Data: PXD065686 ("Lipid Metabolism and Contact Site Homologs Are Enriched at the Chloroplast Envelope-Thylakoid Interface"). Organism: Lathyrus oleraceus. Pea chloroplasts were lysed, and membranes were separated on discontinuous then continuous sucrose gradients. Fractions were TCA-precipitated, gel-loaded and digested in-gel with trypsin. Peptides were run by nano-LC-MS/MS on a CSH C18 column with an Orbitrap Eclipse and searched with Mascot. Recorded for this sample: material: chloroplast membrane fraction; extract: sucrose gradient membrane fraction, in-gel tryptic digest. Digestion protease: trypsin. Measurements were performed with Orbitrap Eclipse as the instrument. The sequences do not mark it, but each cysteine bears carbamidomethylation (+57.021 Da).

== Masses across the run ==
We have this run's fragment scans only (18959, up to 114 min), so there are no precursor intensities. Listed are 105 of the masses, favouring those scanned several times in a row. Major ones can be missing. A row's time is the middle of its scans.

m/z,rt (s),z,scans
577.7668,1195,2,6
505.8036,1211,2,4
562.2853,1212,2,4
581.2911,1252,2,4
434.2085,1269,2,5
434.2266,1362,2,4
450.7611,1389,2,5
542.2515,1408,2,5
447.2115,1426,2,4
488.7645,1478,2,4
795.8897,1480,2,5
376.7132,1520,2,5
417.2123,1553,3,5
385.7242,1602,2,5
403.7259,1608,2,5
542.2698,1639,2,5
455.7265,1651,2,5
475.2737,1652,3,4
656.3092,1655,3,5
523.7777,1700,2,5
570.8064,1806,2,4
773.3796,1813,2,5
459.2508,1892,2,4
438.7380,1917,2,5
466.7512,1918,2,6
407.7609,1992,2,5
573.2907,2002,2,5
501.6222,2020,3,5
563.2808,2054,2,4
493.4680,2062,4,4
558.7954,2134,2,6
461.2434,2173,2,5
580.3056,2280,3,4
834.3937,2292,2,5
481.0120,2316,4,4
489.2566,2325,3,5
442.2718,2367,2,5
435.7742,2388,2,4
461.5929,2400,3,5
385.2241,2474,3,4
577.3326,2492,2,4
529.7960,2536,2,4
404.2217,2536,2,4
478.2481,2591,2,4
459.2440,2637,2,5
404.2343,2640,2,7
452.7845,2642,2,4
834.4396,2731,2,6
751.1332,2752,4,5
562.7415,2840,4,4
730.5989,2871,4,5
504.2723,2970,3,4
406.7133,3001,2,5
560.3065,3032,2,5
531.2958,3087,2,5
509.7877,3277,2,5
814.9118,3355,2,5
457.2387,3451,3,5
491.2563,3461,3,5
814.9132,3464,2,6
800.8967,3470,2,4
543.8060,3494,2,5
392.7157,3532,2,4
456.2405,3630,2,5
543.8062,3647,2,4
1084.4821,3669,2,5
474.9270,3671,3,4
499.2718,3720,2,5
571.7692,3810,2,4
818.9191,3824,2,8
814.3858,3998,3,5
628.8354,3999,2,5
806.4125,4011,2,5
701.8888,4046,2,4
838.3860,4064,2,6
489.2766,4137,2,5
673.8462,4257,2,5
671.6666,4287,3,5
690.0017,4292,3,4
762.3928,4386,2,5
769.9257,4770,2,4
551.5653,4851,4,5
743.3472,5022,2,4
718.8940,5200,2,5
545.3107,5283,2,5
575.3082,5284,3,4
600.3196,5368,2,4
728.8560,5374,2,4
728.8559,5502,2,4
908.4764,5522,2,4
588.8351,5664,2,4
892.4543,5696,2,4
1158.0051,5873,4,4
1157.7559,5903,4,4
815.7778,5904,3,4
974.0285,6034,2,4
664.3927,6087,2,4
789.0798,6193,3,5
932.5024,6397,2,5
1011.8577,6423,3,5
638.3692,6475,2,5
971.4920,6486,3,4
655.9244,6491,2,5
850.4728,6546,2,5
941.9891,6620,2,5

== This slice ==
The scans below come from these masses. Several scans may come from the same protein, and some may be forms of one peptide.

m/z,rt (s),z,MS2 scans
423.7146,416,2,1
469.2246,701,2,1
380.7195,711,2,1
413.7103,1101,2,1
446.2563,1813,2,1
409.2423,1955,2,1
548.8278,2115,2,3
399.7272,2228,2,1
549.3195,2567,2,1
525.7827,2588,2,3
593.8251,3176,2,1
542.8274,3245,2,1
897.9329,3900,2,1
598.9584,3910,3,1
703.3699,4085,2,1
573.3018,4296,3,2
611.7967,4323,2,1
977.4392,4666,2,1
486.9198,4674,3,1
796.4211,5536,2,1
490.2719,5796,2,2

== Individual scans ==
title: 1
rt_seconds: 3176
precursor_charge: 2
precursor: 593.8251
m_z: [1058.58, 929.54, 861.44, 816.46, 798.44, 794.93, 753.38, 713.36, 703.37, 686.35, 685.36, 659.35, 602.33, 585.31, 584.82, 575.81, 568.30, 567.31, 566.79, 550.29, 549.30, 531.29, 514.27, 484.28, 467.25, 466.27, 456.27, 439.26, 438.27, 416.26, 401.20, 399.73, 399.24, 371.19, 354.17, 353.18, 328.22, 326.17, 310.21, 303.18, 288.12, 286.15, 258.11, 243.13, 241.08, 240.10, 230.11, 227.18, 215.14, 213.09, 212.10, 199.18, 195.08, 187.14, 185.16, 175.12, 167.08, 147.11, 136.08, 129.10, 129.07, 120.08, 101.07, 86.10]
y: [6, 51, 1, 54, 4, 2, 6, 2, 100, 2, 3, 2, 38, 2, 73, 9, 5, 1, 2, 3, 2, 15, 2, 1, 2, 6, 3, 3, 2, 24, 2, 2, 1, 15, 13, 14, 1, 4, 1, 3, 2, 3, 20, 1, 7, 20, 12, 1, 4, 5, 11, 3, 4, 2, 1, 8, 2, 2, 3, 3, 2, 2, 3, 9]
Peak annotations: nothing assigned
Peptide: none found

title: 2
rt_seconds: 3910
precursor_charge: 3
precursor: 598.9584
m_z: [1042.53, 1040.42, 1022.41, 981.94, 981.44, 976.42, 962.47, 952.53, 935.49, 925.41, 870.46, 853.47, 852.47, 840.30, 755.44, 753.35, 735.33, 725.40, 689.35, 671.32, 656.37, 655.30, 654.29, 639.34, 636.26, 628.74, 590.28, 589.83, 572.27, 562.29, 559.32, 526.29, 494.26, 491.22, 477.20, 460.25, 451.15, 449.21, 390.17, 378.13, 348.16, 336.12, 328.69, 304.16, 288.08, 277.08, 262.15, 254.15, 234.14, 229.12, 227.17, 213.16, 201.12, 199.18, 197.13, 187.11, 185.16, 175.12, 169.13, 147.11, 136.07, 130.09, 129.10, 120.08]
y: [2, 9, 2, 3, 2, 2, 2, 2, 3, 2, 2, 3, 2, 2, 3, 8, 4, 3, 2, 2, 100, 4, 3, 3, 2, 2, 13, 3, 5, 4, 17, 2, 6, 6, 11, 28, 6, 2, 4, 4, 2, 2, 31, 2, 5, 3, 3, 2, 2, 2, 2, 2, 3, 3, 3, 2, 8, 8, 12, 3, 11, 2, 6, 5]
Peak annotations: 175.12 -> y1; 304.16 -> y2; 460.25 -> y4; 559.32 -> y5; 656.37 -> y6; 328.69 -> y6^2; 755.44 -> y7; 870.46 -> y8; 201.12 -> b2; 348.16 -> b3; 477.20 -> b4; 590.28 -> b5; 753.35 -> b6; 1040.42 -> b9; 639.34 -> y6-17; 572.27 -> b5-18; 689.35 -> b6-64; 735.33 -> b6-18; 976.42 -> b9-64; 1022.41 -> b9-18; 449.21 -> a4; 562.29 -> a5; 169.13 -> VP-28 internal; 197.13 -> VP internal; 229.12 -> VE internal; 254.15 -> PVG internal; 277.08 -> M(ox)E internal; 288.08 -> GDD internal; 336.12 -> YGD internal; 378.13 -> TM(ox)E internal; 390.17 -> M(ox)EL internal; 451.15 -> YGDD internal; 491.22 -> TM(ox)EL internal; 136.07 -> imm(Y)
Peptide: VTM(ox)ELYGDDVPVGVER, firm, 99%
From: PPIase cyclophilin-type domain-containing protein (KIW84_041491, A0A9D4XD10)

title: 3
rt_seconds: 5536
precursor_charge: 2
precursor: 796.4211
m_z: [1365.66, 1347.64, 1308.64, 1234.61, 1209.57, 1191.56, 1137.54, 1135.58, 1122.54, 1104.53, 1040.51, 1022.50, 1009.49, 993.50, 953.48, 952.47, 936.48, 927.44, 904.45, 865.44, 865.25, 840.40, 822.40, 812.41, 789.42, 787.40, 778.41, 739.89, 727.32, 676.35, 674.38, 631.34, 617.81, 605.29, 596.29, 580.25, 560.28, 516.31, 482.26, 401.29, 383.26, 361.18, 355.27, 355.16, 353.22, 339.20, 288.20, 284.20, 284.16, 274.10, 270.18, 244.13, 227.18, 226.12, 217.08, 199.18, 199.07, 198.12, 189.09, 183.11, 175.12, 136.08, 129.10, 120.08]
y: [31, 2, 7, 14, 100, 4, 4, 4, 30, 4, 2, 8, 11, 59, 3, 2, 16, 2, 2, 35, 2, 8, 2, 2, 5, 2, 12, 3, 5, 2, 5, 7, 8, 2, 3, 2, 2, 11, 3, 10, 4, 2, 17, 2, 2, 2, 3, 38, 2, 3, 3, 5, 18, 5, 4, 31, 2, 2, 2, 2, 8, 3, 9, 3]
Peak annotations: 175.12 -> y1; 288.20 -> y2; 401.29 -> y3; 516.31 -> y4; 631.34 -> y5; 778.41 -> y6; 865.44 -> y7; 936.48 -> y8; 993.50 -> y9; 1122.54 -> y10; 1209.57 -> y11; 605.29 -> y11^2; 1308.64 -> y12; 1365.66 -> y13; 227.18 -> b2; 284.20 -> b3; 383.26 -> b4; 1191.56 -> b12; 1104.53 -> y10-18; 1347.64 -> y13-18; 199.18 -> a2; 355.27 -> a4; 189.09 -> SE-28 internal; 199.07 -> SE-18 internal; 217.08 -> SE internal; 226.12 -> GVS-18 internal; 244.13 -> GVS internal; 270.18 -> LGV internal; 274.10 -> SEG internal; 120.08 -> imm(F)
Peptide: LLGVSEGASFDDILR, firm, 99%
From: Protein CHAPERONE-LIKE PROTEIN OF POR1, chloroplastic (KIW84_066254, A0A9D4WH93)
Apparently also in the isolation window: AANAHDFIISLPQGYDTLVGER, charge 3, m/z 796.41; its peaks: 361.18 -> y3; 727.32 -> b7; 840.40 -> b8; 952.47 -> y8; 953.48 -> b9; 1009.49 -> y9; 1234.61 -> y11

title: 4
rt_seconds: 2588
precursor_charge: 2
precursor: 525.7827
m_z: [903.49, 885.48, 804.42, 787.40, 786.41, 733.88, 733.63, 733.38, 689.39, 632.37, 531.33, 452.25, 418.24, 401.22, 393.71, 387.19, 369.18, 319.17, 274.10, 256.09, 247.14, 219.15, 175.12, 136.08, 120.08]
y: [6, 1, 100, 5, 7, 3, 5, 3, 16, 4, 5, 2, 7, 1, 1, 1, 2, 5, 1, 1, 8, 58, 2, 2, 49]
Peak annotations: 175.12 -> y1; 689.39 -> y6; 804.42 -> y7; 903.49 -> y8; 452.25 -> y8^2; 247.14 -> b2; 786.41 -> y7-18; 787.40 -> y7-17; 393.71 -> y7-18^2; 885.48 -> y8-18; 219.15 -> a2; 120.08 -> imm(F)
Peptide: FVDSQSVLR, firm, 99%
From: E2 ubiquitin-conjugating enzyme (KIW84_011392, A0A9D5BES8)

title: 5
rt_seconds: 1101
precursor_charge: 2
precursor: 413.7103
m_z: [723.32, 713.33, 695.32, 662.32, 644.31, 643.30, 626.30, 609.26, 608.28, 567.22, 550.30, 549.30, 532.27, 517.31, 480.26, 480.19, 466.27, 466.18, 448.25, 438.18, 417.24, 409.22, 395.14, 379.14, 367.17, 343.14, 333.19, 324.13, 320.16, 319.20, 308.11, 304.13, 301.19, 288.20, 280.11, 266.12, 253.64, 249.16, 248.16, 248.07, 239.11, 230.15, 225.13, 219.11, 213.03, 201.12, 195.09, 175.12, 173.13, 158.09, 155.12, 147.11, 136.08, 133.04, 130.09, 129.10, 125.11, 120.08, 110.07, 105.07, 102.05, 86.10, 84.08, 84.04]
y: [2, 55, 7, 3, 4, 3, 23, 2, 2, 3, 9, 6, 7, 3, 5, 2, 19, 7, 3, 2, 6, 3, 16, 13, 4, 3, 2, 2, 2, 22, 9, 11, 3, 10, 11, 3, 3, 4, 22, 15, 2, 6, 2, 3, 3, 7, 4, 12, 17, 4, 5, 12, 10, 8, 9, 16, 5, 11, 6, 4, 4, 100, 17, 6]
Peak annotations: 147.11 -> y1; 248.16 -> y2; 319.20 -> y3; 466.27 -> y4; 626.30 -> y5; 713.33 -> y6; 201.12 -> b2; 129.10 -> y1-18; 130.09 -> y1-17; 230.15 -> y2-18; 301.19 -> y3-18; 448.25 -> y4-18; 608.28 -> y5-18; 695.32 -> y6-18; 343.14 -> b3-18; 173.13 -> a2; 219.11 -> FA internal; 248.07 -> SC internal; 280.11 -> CF-28 internal; 308.11 -> CF internal; 320.16 -> FAT internal; 379.14 -> CFA internal; 395.14 -> SCF internal; 466.18 -> SCFA internal; 480.19 -> CFAT internal; 84.08 -> imm(K-17); 86.10 -> imm(L/I); 120.08 -> imm(F); 133.04 -> imm(C(cam))
Peptide: LSCFATK, firm, 99%
From: transaldolase (KIW84_042157, A0A9D5AMD5)
Apparently also in the isolation window: LTHGAPEDEIR, charge 3, m/z 413.21; its peaks: 175.12 -> y1; 288.20 -> y2; 409.22 -> b4; 417.24 -> y3; 480.26 -> b5; 532.27 -> y4

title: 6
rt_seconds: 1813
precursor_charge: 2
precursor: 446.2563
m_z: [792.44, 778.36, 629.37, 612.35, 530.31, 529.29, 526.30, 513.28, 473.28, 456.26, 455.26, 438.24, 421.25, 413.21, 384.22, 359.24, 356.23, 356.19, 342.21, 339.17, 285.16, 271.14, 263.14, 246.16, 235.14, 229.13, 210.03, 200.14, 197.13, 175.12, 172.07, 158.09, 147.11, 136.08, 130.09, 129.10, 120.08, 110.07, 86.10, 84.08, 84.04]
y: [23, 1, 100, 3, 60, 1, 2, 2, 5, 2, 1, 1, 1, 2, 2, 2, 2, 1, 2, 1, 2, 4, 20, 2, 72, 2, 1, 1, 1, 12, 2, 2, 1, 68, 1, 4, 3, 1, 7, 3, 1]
Peak annotations: 175.12 -> y1; 246.16 -> y2; 359.24 -> y3; 473.28 -> y4; 530.31 -> y5; 629.37 -> y6; 792.44 -> y7; 263.14 -> b2; 158.09 -> y1-17; 229.13 -> y2-17; 342.21 -> y3-17; 456.26 -> y4-17; 513.28 -> y5-17; 612.35 -> y6-17; 235.14 -> a2; 172.07 -> GN internal; 271.14 -> VGN internal; 285.16 -> GNL internal; 356.19 -> GNLA internal; 384.22 -> VGNL internal; 86.10 -> imm(L/I); 136.08 -> imm(Y)
Peptide: VYVGNLAR, firm, 99%
From: RRM domain-containing protein (KIW84_030064, A0A9D5AYW5)

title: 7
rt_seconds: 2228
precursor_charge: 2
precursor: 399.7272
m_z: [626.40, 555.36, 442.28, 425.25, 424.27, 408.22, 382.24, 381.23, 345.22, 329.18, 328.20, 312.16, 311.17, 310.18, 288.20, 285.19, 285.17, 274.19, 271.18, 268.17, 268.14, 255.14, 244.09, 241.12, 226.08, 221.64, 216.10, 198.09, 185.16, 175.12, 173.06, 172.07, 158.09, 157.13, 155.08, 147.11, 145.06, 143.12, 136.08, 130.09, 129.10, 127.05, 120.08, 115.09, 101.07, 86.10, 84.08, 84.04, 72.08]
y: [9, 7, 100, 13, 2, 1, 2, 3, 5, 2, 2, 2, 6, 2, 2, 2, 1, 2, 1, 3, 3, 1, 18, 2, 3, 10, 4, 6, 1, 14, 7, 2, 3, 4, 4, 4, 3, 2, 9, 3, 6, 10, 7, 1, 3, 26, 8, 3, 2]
Peak annotations: 175.12 -> y1; 288.20 -> y2; 345.22 -> y3; 442.28 -> y4; 221.64 -> y4^2; 555.36 -> y5; 626.40 -> y6; 173.06 -> b2; 244.09 -> b3; 158.09 -> y1-17; 271.18 -> y2-17; 328.20 -> y3-17; 424.27 -> y4-18; 425.25 -> y4-17; 226.08 -> b3-18; 145.06 -> a2; 216.10 -> a3; 155.08 -> PG internal; 268.17 -> LPG internal; 86.10 -> imm(L/I)
Peptide: GDALPGLR, firm, 99%
From: Methyltransferase (KIW84_050386, A0A9D4WL31)

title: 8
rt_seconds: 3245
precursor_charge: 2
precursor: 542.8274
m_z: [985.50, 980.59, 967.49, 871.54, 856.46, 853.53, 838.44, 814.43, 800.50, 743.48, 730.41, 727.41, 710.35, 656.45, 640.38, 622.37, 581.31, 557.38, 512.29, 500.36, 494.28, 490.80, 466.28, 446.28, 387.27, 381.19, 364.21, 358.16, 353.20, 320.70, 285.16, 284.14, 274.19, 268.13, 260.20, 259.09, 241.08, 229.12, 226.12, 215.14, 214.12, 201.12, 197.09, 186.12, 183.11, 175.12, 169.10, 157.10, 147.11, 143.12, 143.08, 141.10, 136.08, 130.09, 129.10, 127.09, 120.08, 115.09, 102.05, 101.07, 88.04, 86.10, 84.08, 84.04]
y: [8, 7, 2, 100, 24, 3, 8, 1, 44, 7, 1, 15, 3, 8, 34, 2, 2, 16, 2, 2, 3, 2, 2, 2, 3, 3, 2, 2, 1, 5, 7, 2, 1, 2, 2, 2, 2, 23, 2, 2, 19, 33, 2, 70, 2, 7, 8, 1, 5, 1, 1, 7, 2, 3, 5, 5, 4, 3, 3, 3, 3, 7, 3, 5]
Peak annotations: 175.12 -> y1; 274.19 -> y2; 387.27 -> y3; 500.36 -> y4; 557.38 -> y5; 656.45 -> y6; 743.48 -> y7; 800.50 -> y8; 871.54 -> y9; 214.12 -> b2; 285.16 -> b3; 853.53 -> y9-18; 197.09 -> b2-17; 268.13 -> b3-17; 186.12 -> a2; 129.10 -> VG-28 internal; 157.10 -> VG internal; 86.10 -> imm(L/I)
Peptide: NVAGSVGIIVR, firm, 99%
From: PPIase cyclophilin-type domain-containing protein (KIW84_041491, A0A9D4XD10)
Apparently also in the isolation window: VEESPPWIK, charge 2, m/z 542.79; its peaks: 147.11 -> y1; 229.12 -> b2; 260.20 -> y2; 358.16 -> b3; 446.28 -> y3; 640.38 -> y5; 727.41 -> y6; 856.46 -> y7; 985.50 -> y8

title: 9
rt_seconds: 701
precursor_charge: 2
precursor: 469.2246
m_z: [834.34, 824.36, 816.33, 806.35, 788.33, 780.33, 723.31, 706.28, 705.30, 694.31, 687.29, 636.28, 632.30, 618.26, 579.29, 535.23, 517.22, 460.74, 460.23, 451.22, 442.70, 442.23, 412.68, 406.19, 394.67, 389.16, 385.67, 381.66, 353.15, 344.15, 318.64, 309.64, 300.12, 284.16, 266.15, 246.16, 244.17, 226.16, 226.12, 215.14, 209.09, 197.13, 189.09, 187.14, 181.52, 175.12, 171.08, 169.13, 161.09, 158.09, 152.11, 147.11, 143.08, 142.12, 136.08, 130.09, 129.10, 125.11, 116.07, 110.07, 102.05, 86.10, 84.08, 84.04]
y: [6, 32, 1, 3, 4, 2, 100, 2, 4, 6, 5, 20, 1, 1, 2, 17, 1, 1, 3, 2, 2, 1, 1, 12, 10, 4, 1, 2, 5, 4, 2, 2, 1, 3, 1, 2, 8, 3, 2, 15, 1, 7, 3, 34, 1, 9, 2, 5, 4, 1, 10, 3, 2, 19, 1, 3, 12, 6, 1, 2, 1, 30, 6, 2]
Peak annotations: 175.12 -> y1; 246.16 -> y2; 406.19 -> y3; 535.23 -> y4; 636.28 -> y5; 318.64 -> y5^2; 723.31 -> y6; 824.36 -> y7; 412.68 -> y7^2; 215.14 -> b2; 158.09 -> y1-17; 389.16 -> y3-17; 517.22 -> y4-18; 618.26 -> y5-18; 309.64 -> y5-18^2; 705.30 -> y6-18; 706.28 -> y6-17; 353.15 -> y6-18^2; 806.35 -> y7-18; 197.13 -> b2-18; 284.16 -> b3-18; 187.14 -> a2; 161.09 -> TS-28 internal; 171.08 -> TS-18 internal; 189.09 -> TS internal; 84.04 -> imm(E-18); 86.10 -> imm(L/I); 102.05 -> imm(E)
Peptide: LTSTECAR, firm, 99%
From: dihydropyrimidinase (KIW84_020585, A0A9D4Y6S0)

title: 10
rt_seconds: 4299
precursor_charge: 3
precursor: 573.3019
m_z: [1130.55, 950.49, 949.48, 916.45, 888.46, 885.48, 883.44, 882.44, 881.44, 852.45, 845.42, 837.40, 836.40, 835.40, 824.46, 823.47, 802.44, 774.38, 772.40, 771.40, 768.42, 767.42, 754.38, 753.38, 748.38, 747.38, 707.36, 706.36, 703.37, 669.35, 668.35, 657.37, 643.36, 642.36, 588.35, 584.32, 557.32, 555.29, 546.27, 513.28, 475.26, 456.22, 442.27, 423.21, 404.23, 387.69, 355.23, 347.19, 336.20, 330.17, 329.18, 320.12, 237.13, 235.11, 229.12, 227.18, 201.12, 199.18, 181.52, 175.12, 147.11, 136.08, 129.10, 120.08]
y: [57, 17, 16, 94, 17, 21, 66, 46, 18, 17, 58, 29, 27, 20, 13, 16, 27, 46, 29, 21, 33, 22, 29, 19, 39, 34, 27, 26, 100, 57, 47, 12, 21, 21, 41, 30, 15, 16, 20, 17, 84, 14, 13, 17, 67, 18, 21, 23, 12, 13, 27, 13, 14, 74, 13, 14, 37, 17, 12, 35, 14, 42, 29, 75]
Peak annotations: 175.12 -> y1; 404.23 -> y4; 475.26 -> y5; 588.35 -> y6; 703.37 -> y7; 802.44 -> y8; 643.36 -> y13^2; 546.27 -> b4; 774.38 -> b6; 387.69 -> b6^2; 845.42 -> b7; 423.21 -> b7^2; 916.45 -> b8; 1130.55 -> b10; 852.45 -> b8-64; 888.46 -> a8
Peptide: REM(ox)ILDAAVDIAGTAR, firm, 99%
From: Water stress and hypersensitive response domain-containing protein (KIW84_074402, A0A9D5A0G8)
Apparently also in the isolation window: HVVFGQVLEGM(ox)DIVR, charge 3, m/z 572.30; its peaks: 237.13 -> b2; 336.20 -> b3; 668.35 -> b6; 706.36 -> y6; 767.42 -> b7; 835.40 -> y7

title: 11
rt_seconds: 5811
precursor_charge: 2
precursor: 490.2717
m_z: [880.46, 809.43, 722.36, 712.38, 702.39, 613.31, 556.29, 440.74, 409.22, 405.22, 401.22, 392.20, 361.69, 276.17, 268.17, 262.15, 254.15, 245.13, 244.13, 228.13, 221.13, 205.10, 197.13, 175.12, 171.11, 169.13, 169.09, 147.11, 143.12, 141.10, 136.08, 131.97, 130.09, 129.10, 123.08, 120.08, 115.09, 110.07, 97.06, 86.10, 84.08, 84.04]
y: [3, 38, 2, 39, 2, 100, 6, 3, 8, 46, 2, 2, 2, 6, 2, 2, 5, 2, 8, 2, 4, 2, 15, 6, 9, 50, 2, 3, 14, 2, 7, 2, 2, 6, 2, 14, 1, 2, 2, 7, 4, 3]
Peak annotations: 175.12 -> y1; 262.15 -> y2; 409.22 -> y3; 556.29 -> y4; 613.31 -> y5; 712.38 -> y6; 809.43 -> y7; 405.22 -> y7^2; 880.46 -> y8; 440.74 -> y8^2; 171.11 -> b2; 268.17 -> b3; 245.13 -> y2-17; 392.20 -> y3-17; 143.12 -> a2; 169.13 -> PV-28 internal; 197.13 -> PV internal; 205.10 -> GF internal; 254.15 -> PVG internal; 401.22 -> PVGF internal; 120.08 -> imm(F)
Peptide: VAPVGFFSR, firm, 99%
From: Triose phosphate/phosphate translocator, chloroplastic (P21727)

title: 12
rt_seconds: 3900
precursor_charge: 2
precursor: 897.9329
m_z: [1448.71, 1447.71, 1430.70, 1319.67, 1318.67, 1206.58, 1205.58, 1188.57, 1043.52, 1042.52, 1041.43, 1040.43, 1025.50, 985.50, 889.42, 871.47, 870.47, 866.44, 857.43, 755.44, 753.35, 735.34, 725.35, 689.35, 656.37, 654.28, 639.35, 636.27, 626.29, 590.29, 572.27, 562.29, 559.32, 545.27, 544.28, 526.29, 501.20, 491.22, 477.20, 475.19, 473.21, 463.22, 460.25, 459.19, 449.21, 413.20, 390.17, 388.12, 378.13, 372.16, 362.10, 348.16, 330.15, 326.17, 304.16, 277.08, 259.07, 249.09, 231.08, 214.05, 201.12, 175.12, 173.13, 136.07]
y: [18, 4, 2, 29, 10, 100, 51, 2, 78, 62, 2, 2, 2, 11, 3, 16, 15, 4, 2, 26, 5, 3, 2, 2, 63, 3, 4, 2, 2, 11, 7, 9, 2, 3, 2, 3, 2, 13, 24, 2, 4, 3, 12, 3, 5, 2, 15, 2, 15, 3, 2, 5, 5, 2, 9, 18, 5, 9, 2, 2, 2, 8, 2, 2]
Same neutral mass as scan 2, at another charge and at about the same time. The peaks in common include that scan's b9, y1, y2, y4, y5, y6, y7 and y8.
Peak annotations: 175.12 -> y1; 304.16 -> y2; 460.25 -> y4; 559.32 -> y5; 656.37 -> y6; 755.44 -> y7; 870.47 -> y8; 985.50 -> y9; 1042.52 -> y10; 1205.58 -> y11; 1318.67 -> y12; 1447.71 -> y13; 201.12 -> b2; 348.16 -> b3; 477.20 -> b4; 590.29 -> b5; 753.35 -> b6; 1040.43 -> b9; 639.35 -> y6-17; 1025.50 -> y10-17; 330.15 -> b3-18; 413.20 -> b4-64; 459.19 -> b4-18; 526.29 -> b5-64; 572.27 -> b5-18; 689.35 -> b6-64; 735.34 -> b6-18; 173.13 -> a2; 449.21 -> a4; 562.29 -> a5; 725.35 -> a6; 889.42 -> p-17^2; 231.08 -> TM(ox)-18 internal; 249.09 -> TM(ox) internal; 259.07 -> M(ox)E-18 internal; 277.08 -> M(ox)E internal; 372.16 -> M(ox)EL-18 internal; 378.13 -> TM(ox)E internal; 390.17 -> M(ox)EL internal; 463.22 -> ELYG internal; 491.22 -> TM(ox)EL internal; 136.07 -> imm(Y); 871.47 -> y8 M+1; 1041.43 -> b9 M+1; 1043.52 -> y10 M+1
Peptide: VTM(ox)ELYGDDVPVGVER, firm, 99%
From: PPIase cyclophilin-type domain-containing protein (KIW84_041491, A0A9D4XD10)

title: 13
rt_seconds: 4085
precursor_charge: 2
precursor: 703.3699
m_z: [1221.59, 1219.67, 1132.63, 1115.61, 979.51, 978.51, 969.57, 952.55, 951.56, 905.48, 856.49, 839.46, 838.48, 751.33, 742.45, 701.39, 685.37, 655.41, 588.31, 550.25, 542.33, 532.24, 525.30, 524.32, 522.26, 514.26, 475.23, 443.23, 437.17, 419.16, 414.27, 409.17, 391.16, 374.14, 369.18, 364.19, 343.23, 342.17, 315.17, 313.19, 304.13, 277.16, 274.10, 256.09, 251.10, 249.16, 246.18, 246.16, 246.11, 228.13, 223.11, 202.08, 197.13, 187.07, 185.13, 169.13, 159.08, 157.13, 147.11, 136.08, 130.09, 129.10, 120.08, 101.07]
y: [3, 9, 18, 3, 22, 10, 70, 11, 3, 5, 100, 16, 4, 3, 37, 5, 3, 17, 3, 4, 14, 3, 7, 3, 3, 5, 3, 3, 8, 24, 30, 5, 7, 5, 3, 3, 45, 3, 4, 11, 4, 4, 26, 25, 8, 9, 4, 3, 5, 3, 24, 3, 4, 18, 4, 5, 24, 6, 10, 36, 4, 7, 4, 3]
Peak annotations: 147.11 -> y1; 246.18 -> y2; 343.23 -> y3; 414.27 -> y4; 542.33 -> y5; 655.41 -> y6; 742.45 -> y7; 856.49 -> y8; 969.57 -> y9; 1132.63 -> y10; 1219.67 -> y11; 187.07 -> b2; 274.10 -> b3; 437.17 -> b4; 550.25 -> b5; 129.10 -> y1-18; 130.09 -> y1-17; 525.30 -> y5-17; 838.48 -> y8-18; 839.46 -> y8-17; 951.56 -> y9-18; 952.55 -> y9-17; 1115.61 -> y10-17; 256.09 -> b3-18; 419.16 -> b4-18; 532.24 -> b5-18; 159.08 -> a2; 246.11 -> a3; 409.17 -> a4; 522.26 -> a5; 169.13 -> PV-28 internal; 197.13 -> PV internal; 202.08 -> NS internal; 223.11 -> SY-28 internal; 228.13 -> LN internal; 249.16 -> YL-28 internal; 251.10 -> SY internal; 277.16 -> YL internal; 313.19 -> LQA internal; 315.17 -> LNS internal; 364.19 -> SYL internal; 443.23 -> NSLQ internal; 101.07 -> imm(Q); 136.08 -> imm(Y)
Peptide: DASYLNSLQAPVK, firm, 99%
From: dihydropyrimidinase (KIW84_020585, A0A9D4Y6S0)

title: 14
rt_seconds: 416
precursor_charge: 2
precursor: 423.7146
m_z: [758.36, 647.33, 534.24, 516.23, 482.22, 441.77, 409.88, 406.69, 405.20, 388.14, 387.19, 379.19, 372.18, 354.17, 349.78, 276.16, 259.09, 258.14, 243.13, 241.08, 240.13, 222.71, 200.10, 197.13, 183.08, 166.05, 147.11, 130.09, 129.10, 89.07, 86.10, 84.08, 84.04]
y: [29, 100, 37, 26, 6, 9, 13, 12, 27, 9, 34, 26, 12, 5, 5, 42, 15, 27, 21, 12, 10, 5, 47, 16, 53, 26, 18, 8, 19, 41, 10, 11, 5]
Peak annotations: 147.11 -> y1; 276.16 -> y2; 405.20 -> y3; 534.24 -> y4; 647.33 -> y5; 200.10 -> b2; 129.10 -> y1-18; 130.09 -> y1-17; 258.14 -> y2-18; 387.19 -> y3-18; 516.23 -> y4-18; 758.36 -> y6-17; 379.19 -> y6-18^2; 183.08 -> b2-17; 241.08 -> EE-18 internal; 243.13 -> IE internal; 259.09 -> EE internal; 354.17 -> IEE-18 internal; 372.18 -> IEE internal; 388.14 -> EEE internal; 84.04 -> imm(E-18); 84.08 -> imm(K-17); 86.10 -> imm(L/I)
Peptide: AQIEEEK, firm, 99%
From: Triose phosphate/phosphate translocator, chloroplastic (P21727)

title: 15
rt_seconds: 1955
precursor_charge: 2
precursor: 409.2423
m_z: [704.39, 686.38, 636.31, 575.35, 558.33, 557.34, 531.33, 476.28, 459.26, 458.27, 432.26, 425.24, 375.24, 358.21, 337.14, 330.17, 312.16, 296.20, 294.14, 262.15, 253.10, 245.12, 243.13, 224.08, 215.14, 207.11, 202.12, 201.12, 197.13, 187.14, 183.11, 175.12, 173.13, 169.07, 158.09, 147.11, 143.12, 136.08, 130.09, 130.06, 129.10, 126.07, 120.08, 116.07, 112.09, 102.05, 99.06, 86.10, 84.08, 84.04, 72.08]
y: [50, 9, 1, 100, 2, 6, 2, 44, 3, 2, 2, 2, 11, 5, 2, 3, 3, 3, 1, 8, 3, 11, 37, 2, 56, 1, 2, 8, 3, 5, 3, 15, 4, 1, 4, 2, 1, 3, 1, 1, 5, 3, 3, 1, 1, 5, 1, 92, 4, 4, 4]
Peak annotations: 175.12 -> y1; 262.15 -> y2; 375.24 -> y3; 476.28 -> y4; 575.35 -> y5; 704.39 -> y6; 243.13 -> b2; 158.09 -> y1-17; 245.12 -> y2-17; 358.21 -> y3-17; 458.27 -> y4-18; 459.26 -> y4-17; 557.34 -> y5-18; 558.33 -> y5-17; 686.38 -> y6-18; 425.24 -> b4-18; 215.14 -> a2; 173.13 -> VT-28 internal; 183.11 -> VT-18 internal; 201.12 -> VT internal; 312.16 -> EVT-18 internal; 330.17 -> EVT internal; 72.08 -> imm(V); 84.04 -> imm(E-18); 86.10 -> imm(L/I); 102.05 -> imm(E); 112.09 -> imm(R-17)
Peptide: IEVTISR, firm, 99%
From: dihydropyrimidinase (KIW84_020585, A0A9D4Y6S0)

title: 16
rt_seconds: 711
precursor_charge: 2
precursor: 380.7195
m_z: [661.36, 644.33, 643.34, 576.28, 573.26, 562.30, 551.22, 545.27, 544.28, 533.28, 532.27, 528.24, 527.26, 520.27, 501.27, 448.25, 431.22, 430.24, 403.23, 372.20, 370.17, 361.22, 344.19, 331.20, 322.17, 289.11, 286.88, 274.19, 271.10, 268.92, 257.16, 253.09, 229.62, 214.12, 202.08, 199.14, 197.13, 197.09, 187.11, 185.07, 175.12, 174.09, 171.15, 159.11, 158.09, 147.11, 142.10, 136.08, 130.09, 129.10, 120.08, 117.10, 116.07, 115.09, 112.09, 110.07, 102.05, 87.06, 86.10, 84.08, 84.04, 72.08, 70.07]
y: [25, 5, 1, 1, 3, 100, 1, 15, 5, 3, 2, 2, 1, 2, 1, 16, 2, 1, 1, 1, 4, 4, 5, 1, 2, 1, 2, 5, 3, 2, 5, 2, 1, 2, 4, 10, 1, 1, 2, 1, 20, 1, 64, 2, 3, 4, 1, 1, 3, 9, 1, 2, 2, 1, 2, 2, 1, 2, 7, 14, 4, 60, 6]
Peak annotations: 175.12 -> y1; 274.19 -> y2; 361.22 -> y3; 448.25 -> y4; 562.30 -> y5; 661.36 -> y6; 199.14 -> b2; 158.09 -> y1-17; 257.16 -> y2-17; 344.19 -> y3-17; 430.24 -> y4-18; 431.22 -> y4-17; 544.28 -> y5-18; 545.27 -> y5-17; 644.33 -> y6-17; 171.15 -> a2; 372.20 -> p-17^2; 159.11 -> SV-28 internal; 174.09 -> NS-28 internal; 187.11 -> SV internal; 202.08 -> NS internal; 214.12 -> VN internal; 271.10 -> NSS-18 internal; 289.11 -> NSS internal; 72.08 -> imm(V); 87.06 -> imm(N); 112.09 -> imm(R-17)
Peptide: VVNSSVR, firm, 99%
From: Protein CHAPERONE-LIKE PROTEIN OF POR1, chloroplastic (KIW84_066254, A0A9D4WH93)

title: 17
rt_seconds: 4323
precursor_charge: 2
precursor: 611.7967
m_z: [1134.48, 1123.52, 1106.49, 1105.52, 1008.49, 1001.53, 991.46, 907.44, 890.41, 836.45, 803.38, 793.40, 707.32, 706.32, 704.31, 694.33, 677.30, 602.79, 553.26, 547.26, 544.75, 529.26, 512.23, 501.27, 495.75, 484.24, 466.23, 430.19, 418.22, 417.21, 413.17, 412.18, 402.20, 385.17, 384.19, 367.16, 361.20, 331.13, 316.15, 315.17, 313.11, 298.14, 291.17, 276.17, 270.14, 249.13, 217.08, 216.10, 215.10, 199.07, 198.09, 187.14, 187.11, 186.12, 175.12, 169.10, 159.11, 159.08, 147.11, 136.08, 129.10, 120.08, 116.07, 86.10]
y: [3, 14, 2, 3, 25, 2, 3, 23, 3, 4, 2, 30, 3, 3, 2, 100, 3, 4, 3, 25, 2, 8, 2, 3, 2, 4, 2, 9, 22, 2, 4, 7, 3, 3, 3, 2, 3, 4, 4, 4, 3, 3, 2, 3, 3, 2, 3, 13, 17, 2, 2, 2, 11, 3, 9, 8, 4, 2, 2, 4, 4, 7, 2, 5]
Peak annotations: 175.12 -> y1; 361.20 -> y2; 418.22 -> y3; 547.26 -> y4; 694.33 -> y5; 793.40 -> y6; 907.44 -> y7; 1008.49 -> y8; 1123.52 -> y9; 215.10 -> b2; 316.15 -> b3; 430.19 -> b4; 529.26 -> b5; 677.30 -> y5-17; 890.41 -> y7-17; 991.46 -> y8-17; 495.75 -> y8-18^2; 1106.49 -> y9-17; 553.26 -> y9-18^2; 298.14 -> b3-18; 412.18 -> b4-18; 413.17 -> b4-17; 512.23 -> b5-17; 187.11 -> a2; 402.20 -> a4; 501.27 -> a5; 602.79 -> p-18^2; 198.09 -> TN-18 internal; 199.07 -> DT-18 internal; 216.10 -> TN internal; 217.08 -> DT internal; 313.11 -> DTN-18 internal; 315.17 -> TNV internal; 331.13 -> DTN internal; 120.08 -> imm(F)
Peptide: VDTNVFEGWR, firm, 99%
From: dihydropyrimidinase (KIW84_020585, A0A9D4Y6S0)

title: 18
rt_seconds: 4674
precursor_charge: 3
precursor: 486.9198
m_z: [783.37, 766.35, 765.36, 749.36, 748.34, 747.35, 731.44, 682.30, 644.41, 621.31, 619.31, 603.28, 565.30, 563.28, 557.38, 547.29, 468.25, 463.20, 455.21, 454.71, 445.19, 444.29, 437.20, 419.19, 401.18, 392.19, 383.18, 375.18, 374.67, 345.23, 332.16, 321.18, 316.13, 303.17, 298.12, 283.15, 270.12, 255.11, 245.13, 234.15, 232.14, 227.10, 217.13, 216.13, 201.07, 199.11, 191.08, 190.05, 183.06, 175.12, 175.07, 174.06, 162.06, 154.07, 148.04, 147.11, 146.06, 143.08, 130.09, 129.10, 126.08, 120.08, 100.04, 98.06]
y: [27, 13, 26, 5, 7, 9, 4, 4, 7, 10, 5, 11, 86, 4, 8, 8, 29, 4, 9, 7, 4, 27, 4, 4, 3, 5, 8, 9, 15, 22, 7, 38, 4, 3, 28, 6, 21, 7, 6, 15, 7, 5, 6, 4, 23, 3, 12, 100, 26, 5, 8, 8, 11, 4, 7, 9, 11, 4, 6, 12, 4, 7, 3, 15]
Peak annotations: 175.12 -> y1; 232.14 -> y2; 345.23 -> y3; 444.29 -> y4; 557.38 -> y5; 644.41 -> y6; 731.44 -> y7; 175.07 -> a2
Peptide: DSPELDASSLVIGR, good, 90%
From: PPIase cyclophilin-type domain-containing protein (KIW84_041491, A0A9D4XD10)

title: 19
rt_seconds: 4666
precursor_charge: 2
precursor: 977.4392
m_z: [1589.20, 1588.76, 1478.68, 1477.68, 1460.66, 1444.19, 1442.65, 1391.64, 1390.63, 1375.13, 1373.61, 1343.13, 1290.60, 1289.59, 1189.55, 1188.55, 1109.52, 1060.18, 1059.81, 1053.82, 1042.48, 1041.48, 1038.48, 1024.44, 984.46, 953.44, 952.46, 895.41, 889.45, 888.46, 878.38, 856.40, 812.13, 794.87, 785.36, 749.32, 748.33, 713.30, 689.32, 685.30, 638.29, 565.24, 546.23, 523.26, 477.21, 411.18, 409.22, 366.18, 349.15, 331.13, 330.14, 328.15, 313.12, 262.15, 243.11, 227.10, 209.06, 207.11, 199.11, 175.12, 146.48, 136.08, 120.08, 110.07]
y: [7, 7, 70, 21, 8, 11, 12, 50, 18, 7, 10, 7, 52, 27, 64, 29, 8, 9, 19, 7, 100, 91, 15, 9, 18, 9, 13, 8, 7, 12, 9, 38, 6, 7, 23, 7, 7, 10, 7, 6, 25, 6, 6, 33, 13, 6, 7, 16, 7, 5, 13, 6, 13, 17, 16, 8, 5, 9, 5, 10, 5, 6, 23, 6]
Peak annotations: 175.12 -> y1; 262.15 -> y2; 409.22 -> y3; 523.26 -> y4; 638.29 -> y5; 785.36 -> y6; 856.40 -> y7; 984.46 -> y8; 1041.48 -> y9; 1188.55 -> y10; 1289.59 -> y11; 1390.63 -> y12; 1477.68 -> y13; 349.15 -> b3; 477.21 -> b4; 1373.61 -> y12-17; 1460.66 -> y13-17; 546.23 -> b5-18; 748.33 -> b7-18; 207.11 -> a2; 243.11 -> NQ internal; 330.14 -> SNQ internal; 120.08 -> imm(F); 1042.48 -> y9 M+1
Peptide: FSNQSTTFGQAFDNFSR, firm, 99%
From: Uncharacterized protein (KIW84_056913, A0A9D4WZK9)

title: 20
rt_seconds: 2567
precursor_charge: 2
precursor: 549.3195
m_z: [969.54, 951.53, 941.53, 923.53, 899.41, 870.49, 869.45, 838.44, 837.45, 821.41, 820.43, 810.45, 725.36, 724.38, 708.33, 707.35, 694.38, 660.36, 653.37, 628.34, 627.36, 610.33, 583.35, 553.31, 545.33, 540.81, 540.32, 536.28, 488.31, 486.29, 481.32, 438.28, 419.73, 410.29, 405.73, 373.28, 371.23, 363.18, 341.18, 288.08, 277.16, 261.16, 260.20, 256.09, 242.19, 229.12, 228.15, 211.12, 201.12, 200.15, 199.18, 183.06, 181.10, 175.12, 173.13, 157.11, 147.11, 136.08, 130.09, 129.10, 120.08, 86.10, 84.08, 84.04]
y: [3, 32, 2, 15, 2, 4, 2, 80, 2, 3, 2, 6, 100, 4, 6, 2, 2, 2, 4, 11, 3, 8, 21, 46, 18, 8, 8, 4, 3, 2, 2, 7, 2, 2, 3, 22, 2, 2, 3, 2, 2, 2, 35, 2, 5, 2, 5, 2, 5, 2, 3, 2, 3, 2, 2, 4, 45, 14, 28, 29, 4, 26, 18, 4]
Peak annotations: 147.11 -> y1; 260.20 -> y2; 373.28 -> y3; 488.31 -> y4; 545.33 -> y5; 660.36 -> y6; 870.49 -> y8; 941.53 -> y9; 228.15 -> b2; 438.28 -> b4; 553.31 -> b5; 277.16 -> b5^2; 610.33 -> b6; 725.36 -> b7; 363.18 -> b7^2; 838.44 -> b8; 419.73 -> b8^2; 951.53 -> b9; 129.10 -> y1-18; 130.09 -> y1-17; 242.19 -> y2-18; 211.12 -> b2-17; 536.28 -> b5-17; 707.35 -> b7-18; 708.33 -> b7-17; 820.43 -> b8-18; 821.41 -> b8-17; 200.15 -> a2; 410.29 -> a4; 810.45 -> a8; 923.53 -> a9; 540.32 -> p-18^2; 540.81 -> p-17^2; 201.12 -> ID-28 internal; 229.12 -> ID internal; 288.08 -> DGN(deam) internal; 84.08 -> imm(K-17); 86.10 -> imm(L/I)
Peptide: RAPIDGN(deam)LLK, firm, 99%
From: Triose phosphate/phosphate translocator, chloroplastic (P21727)

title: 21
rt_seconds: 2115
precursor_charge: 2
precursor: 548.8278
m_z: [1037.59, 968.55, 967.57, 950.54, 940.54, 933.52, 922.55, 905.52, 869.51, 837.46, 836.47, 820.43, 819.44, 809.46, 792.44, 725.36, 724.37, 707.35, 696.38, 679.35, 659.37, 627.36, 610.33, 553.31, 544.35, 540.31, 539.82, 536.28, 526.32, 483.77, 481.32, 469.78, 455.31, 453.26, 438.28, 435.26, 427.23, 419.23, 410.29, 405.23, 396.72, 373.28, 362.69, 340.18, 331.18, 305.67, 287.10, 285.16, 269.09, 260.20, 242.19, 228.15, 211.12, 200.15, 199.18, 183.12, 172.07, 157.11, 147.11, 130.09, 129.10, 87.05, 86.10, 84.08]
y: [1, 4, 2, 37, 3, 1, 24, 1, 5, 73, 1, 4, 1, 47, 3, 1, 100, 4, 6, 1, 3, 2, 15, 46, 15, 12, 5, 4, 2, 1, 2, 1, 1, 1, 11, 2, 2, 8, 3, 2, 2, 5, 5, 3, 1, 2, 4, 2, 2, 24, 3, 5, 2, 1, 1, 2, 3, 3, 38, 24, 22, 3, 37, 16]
Relative to scan 20, this peptide measures about 0.98 Da lighter. Recurring here: that scan's b2, b4, b5, b6, y1, y2 and y3. Moved by the same mass, divided by the ion's charge: scan 20's b7 to 724.37, b7^2 to 362.69, b8 to 837.46, b8^2 to 419.23, b9 to 950.54.
Peak annotations: 147.11 -> y1; 260.20 -> y2; 373.28 -> y3; 544.35 -> y5; 659.37 -> y6; 869.51 -> y8; 435.26 -> y8^2; 940.54 -> y9; 228.15 -> b2; 438.28 -> b4; 553.31 -> b5; 610.33 -> b6; 305.67 -> b6^2; 724.37 -> b7; 362.69 -> b7^2; 837.46 -> b8; 419.23 -> b8^2; 950.54 -> b9; 129.10 -> y1-18; 130.09 -> y1-17; 242.19 -> y2-18; 211.12 -> b2-17; 536.28 -> b5-17; 707.35 -> b7-17; 820.43 -> b8-17; 933.52 -> b9-17; 200.15 -> a2; 410.29 -> a4; 696.38 -> a7; 809.46 -> a8; 922.55 -> a9; 539.82 -> p-18^2; 540.31 -> p-17^2; 172.07 -> GN internal; 285.16 -> GNL internal; 287.10 -> DGN internal; 84.08 -> imm(K-17); 86.10 -> imm(L/I); 87.05 -> imm(N)
Peptide: RAPIDGNLLK, firm, 99%
From: Triose phosphate/phosphate translocator, chloroplastic (P21727)

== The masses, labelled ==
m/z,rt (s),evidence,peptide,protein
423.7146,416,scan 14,AQIEEEK,"Triose phosphate/phosphate translocator, chloroplastic (P21727)"
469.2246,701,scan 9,LTSTECAR,dihydropyrimidinase (A0A9D4Y6S0)
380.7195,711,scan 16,VVNSSVR,"Protein CHAPERONE-LIKE PROTEIN OF POR1, chloroplastic (A0A9D4WH93)"
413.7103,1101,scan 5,LSCFATK,transaldolase (A0A9D5AMD5)
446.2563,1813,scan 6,VYVGNLAR,RRM domain-containing protein (A0A9D5AYW5)
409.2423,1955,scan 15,IEVTISR,dihydropyrimidinase (A0A9D4Y6S0)
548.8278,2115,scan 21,RAPIDGNLLK,"Triose phosphate/phosphate translocator, chloroplastic (P21727)"
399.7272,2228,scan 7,GDALPGLR,Methyltransferase (A0A9D4WL31)
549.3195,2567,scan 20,RAPIDGN(deam)LLK,"Triose phosphate/phosphate translocator, chloroplastic (P21727)"
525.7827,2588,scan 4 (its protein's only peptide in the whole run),FVDSQSVLR,E2 ubiquitin-conjugating enzyme (A0A9D5BES8) (rests on one peptide)
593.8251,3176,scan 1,unknown,-
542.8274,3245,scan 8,NVAGSVGIIVR,PPIase cyclophilin-type domain-containing protein (A0A9D4XD10)
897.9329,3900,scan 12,VTM(ox)ELYGDDVPVGVER,PPIase cyclophilin-type domain-containing protein (A0A9D4XD10)
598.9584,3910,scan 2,VTM(ox)ELYGDDVPVGVER,PPIase cyclophilin-type domain-containing protein (A0A9D4XD10)
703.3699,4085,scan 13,DASYLNSLQAPVK,dihydropyrimidinase (A0A9D4Y6S0)
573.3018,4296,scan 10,REM(ox)ILDAAVDIAGTAR,Water stress and hypersensitive response domain-containing protein (A0A9D5A0G8)
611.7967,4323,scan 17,VDTNVFEGWR,dihydropyrimidinase (A0A9D4Y6S0)
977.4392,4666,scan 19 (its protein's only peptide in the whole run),FSNQSTTFGQAFDNFSR,Uncharacterized protein (A0A9D4WZK9) (rests on one peptide)
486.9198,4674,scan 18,DSPELDASSLVIGR,PPIase cyclophilin-type domain-containing protein (A0A9D4XD10)
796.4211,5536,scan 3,LLGVSEGASFDDILR,"Protein CHAPERONE-LIKE PROTEIN OF POR1, chloroplastic (A0A9D4WH93)"
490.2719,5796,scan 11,VAPVGFFSR,"Triose phosphate/phosphate translocator, chloroplastic (P21727)"

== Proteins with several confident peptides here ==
- Scans 2, 8, 12 and 18: 3 peptides of PPIase cyclophilin-type domain-containing protein (KIW84_041491, A0A9D4XD10). These scans cover residues 114-129, 198-208 and 248-261 of its 321 residues.
- Scans 3 and 16: 2 peptides of Protein CHAPERONE-LIKE PROTEIN OF POR1, chloroplastic (KIW84_066254, A0A9D4WH93). These scans cover residues 81-95 and 134-140 of its 290 residues.
- Scans 9, 13, 15 and 17: 4 peptides of dihydropyrimidinase (KIW84_020585, A0A9D4Y6S0). These scans cover residues 422-429, 468-477, 482-488 and 524-536 of its 542 residues.
- Scans 11, 14, 20 and 21: 3 peptides of Triose phosphate/phosphate translocator, chloroplastic (P21727). These scans cover residues 86-94, 154-163 and 390-396 of its 402 residues.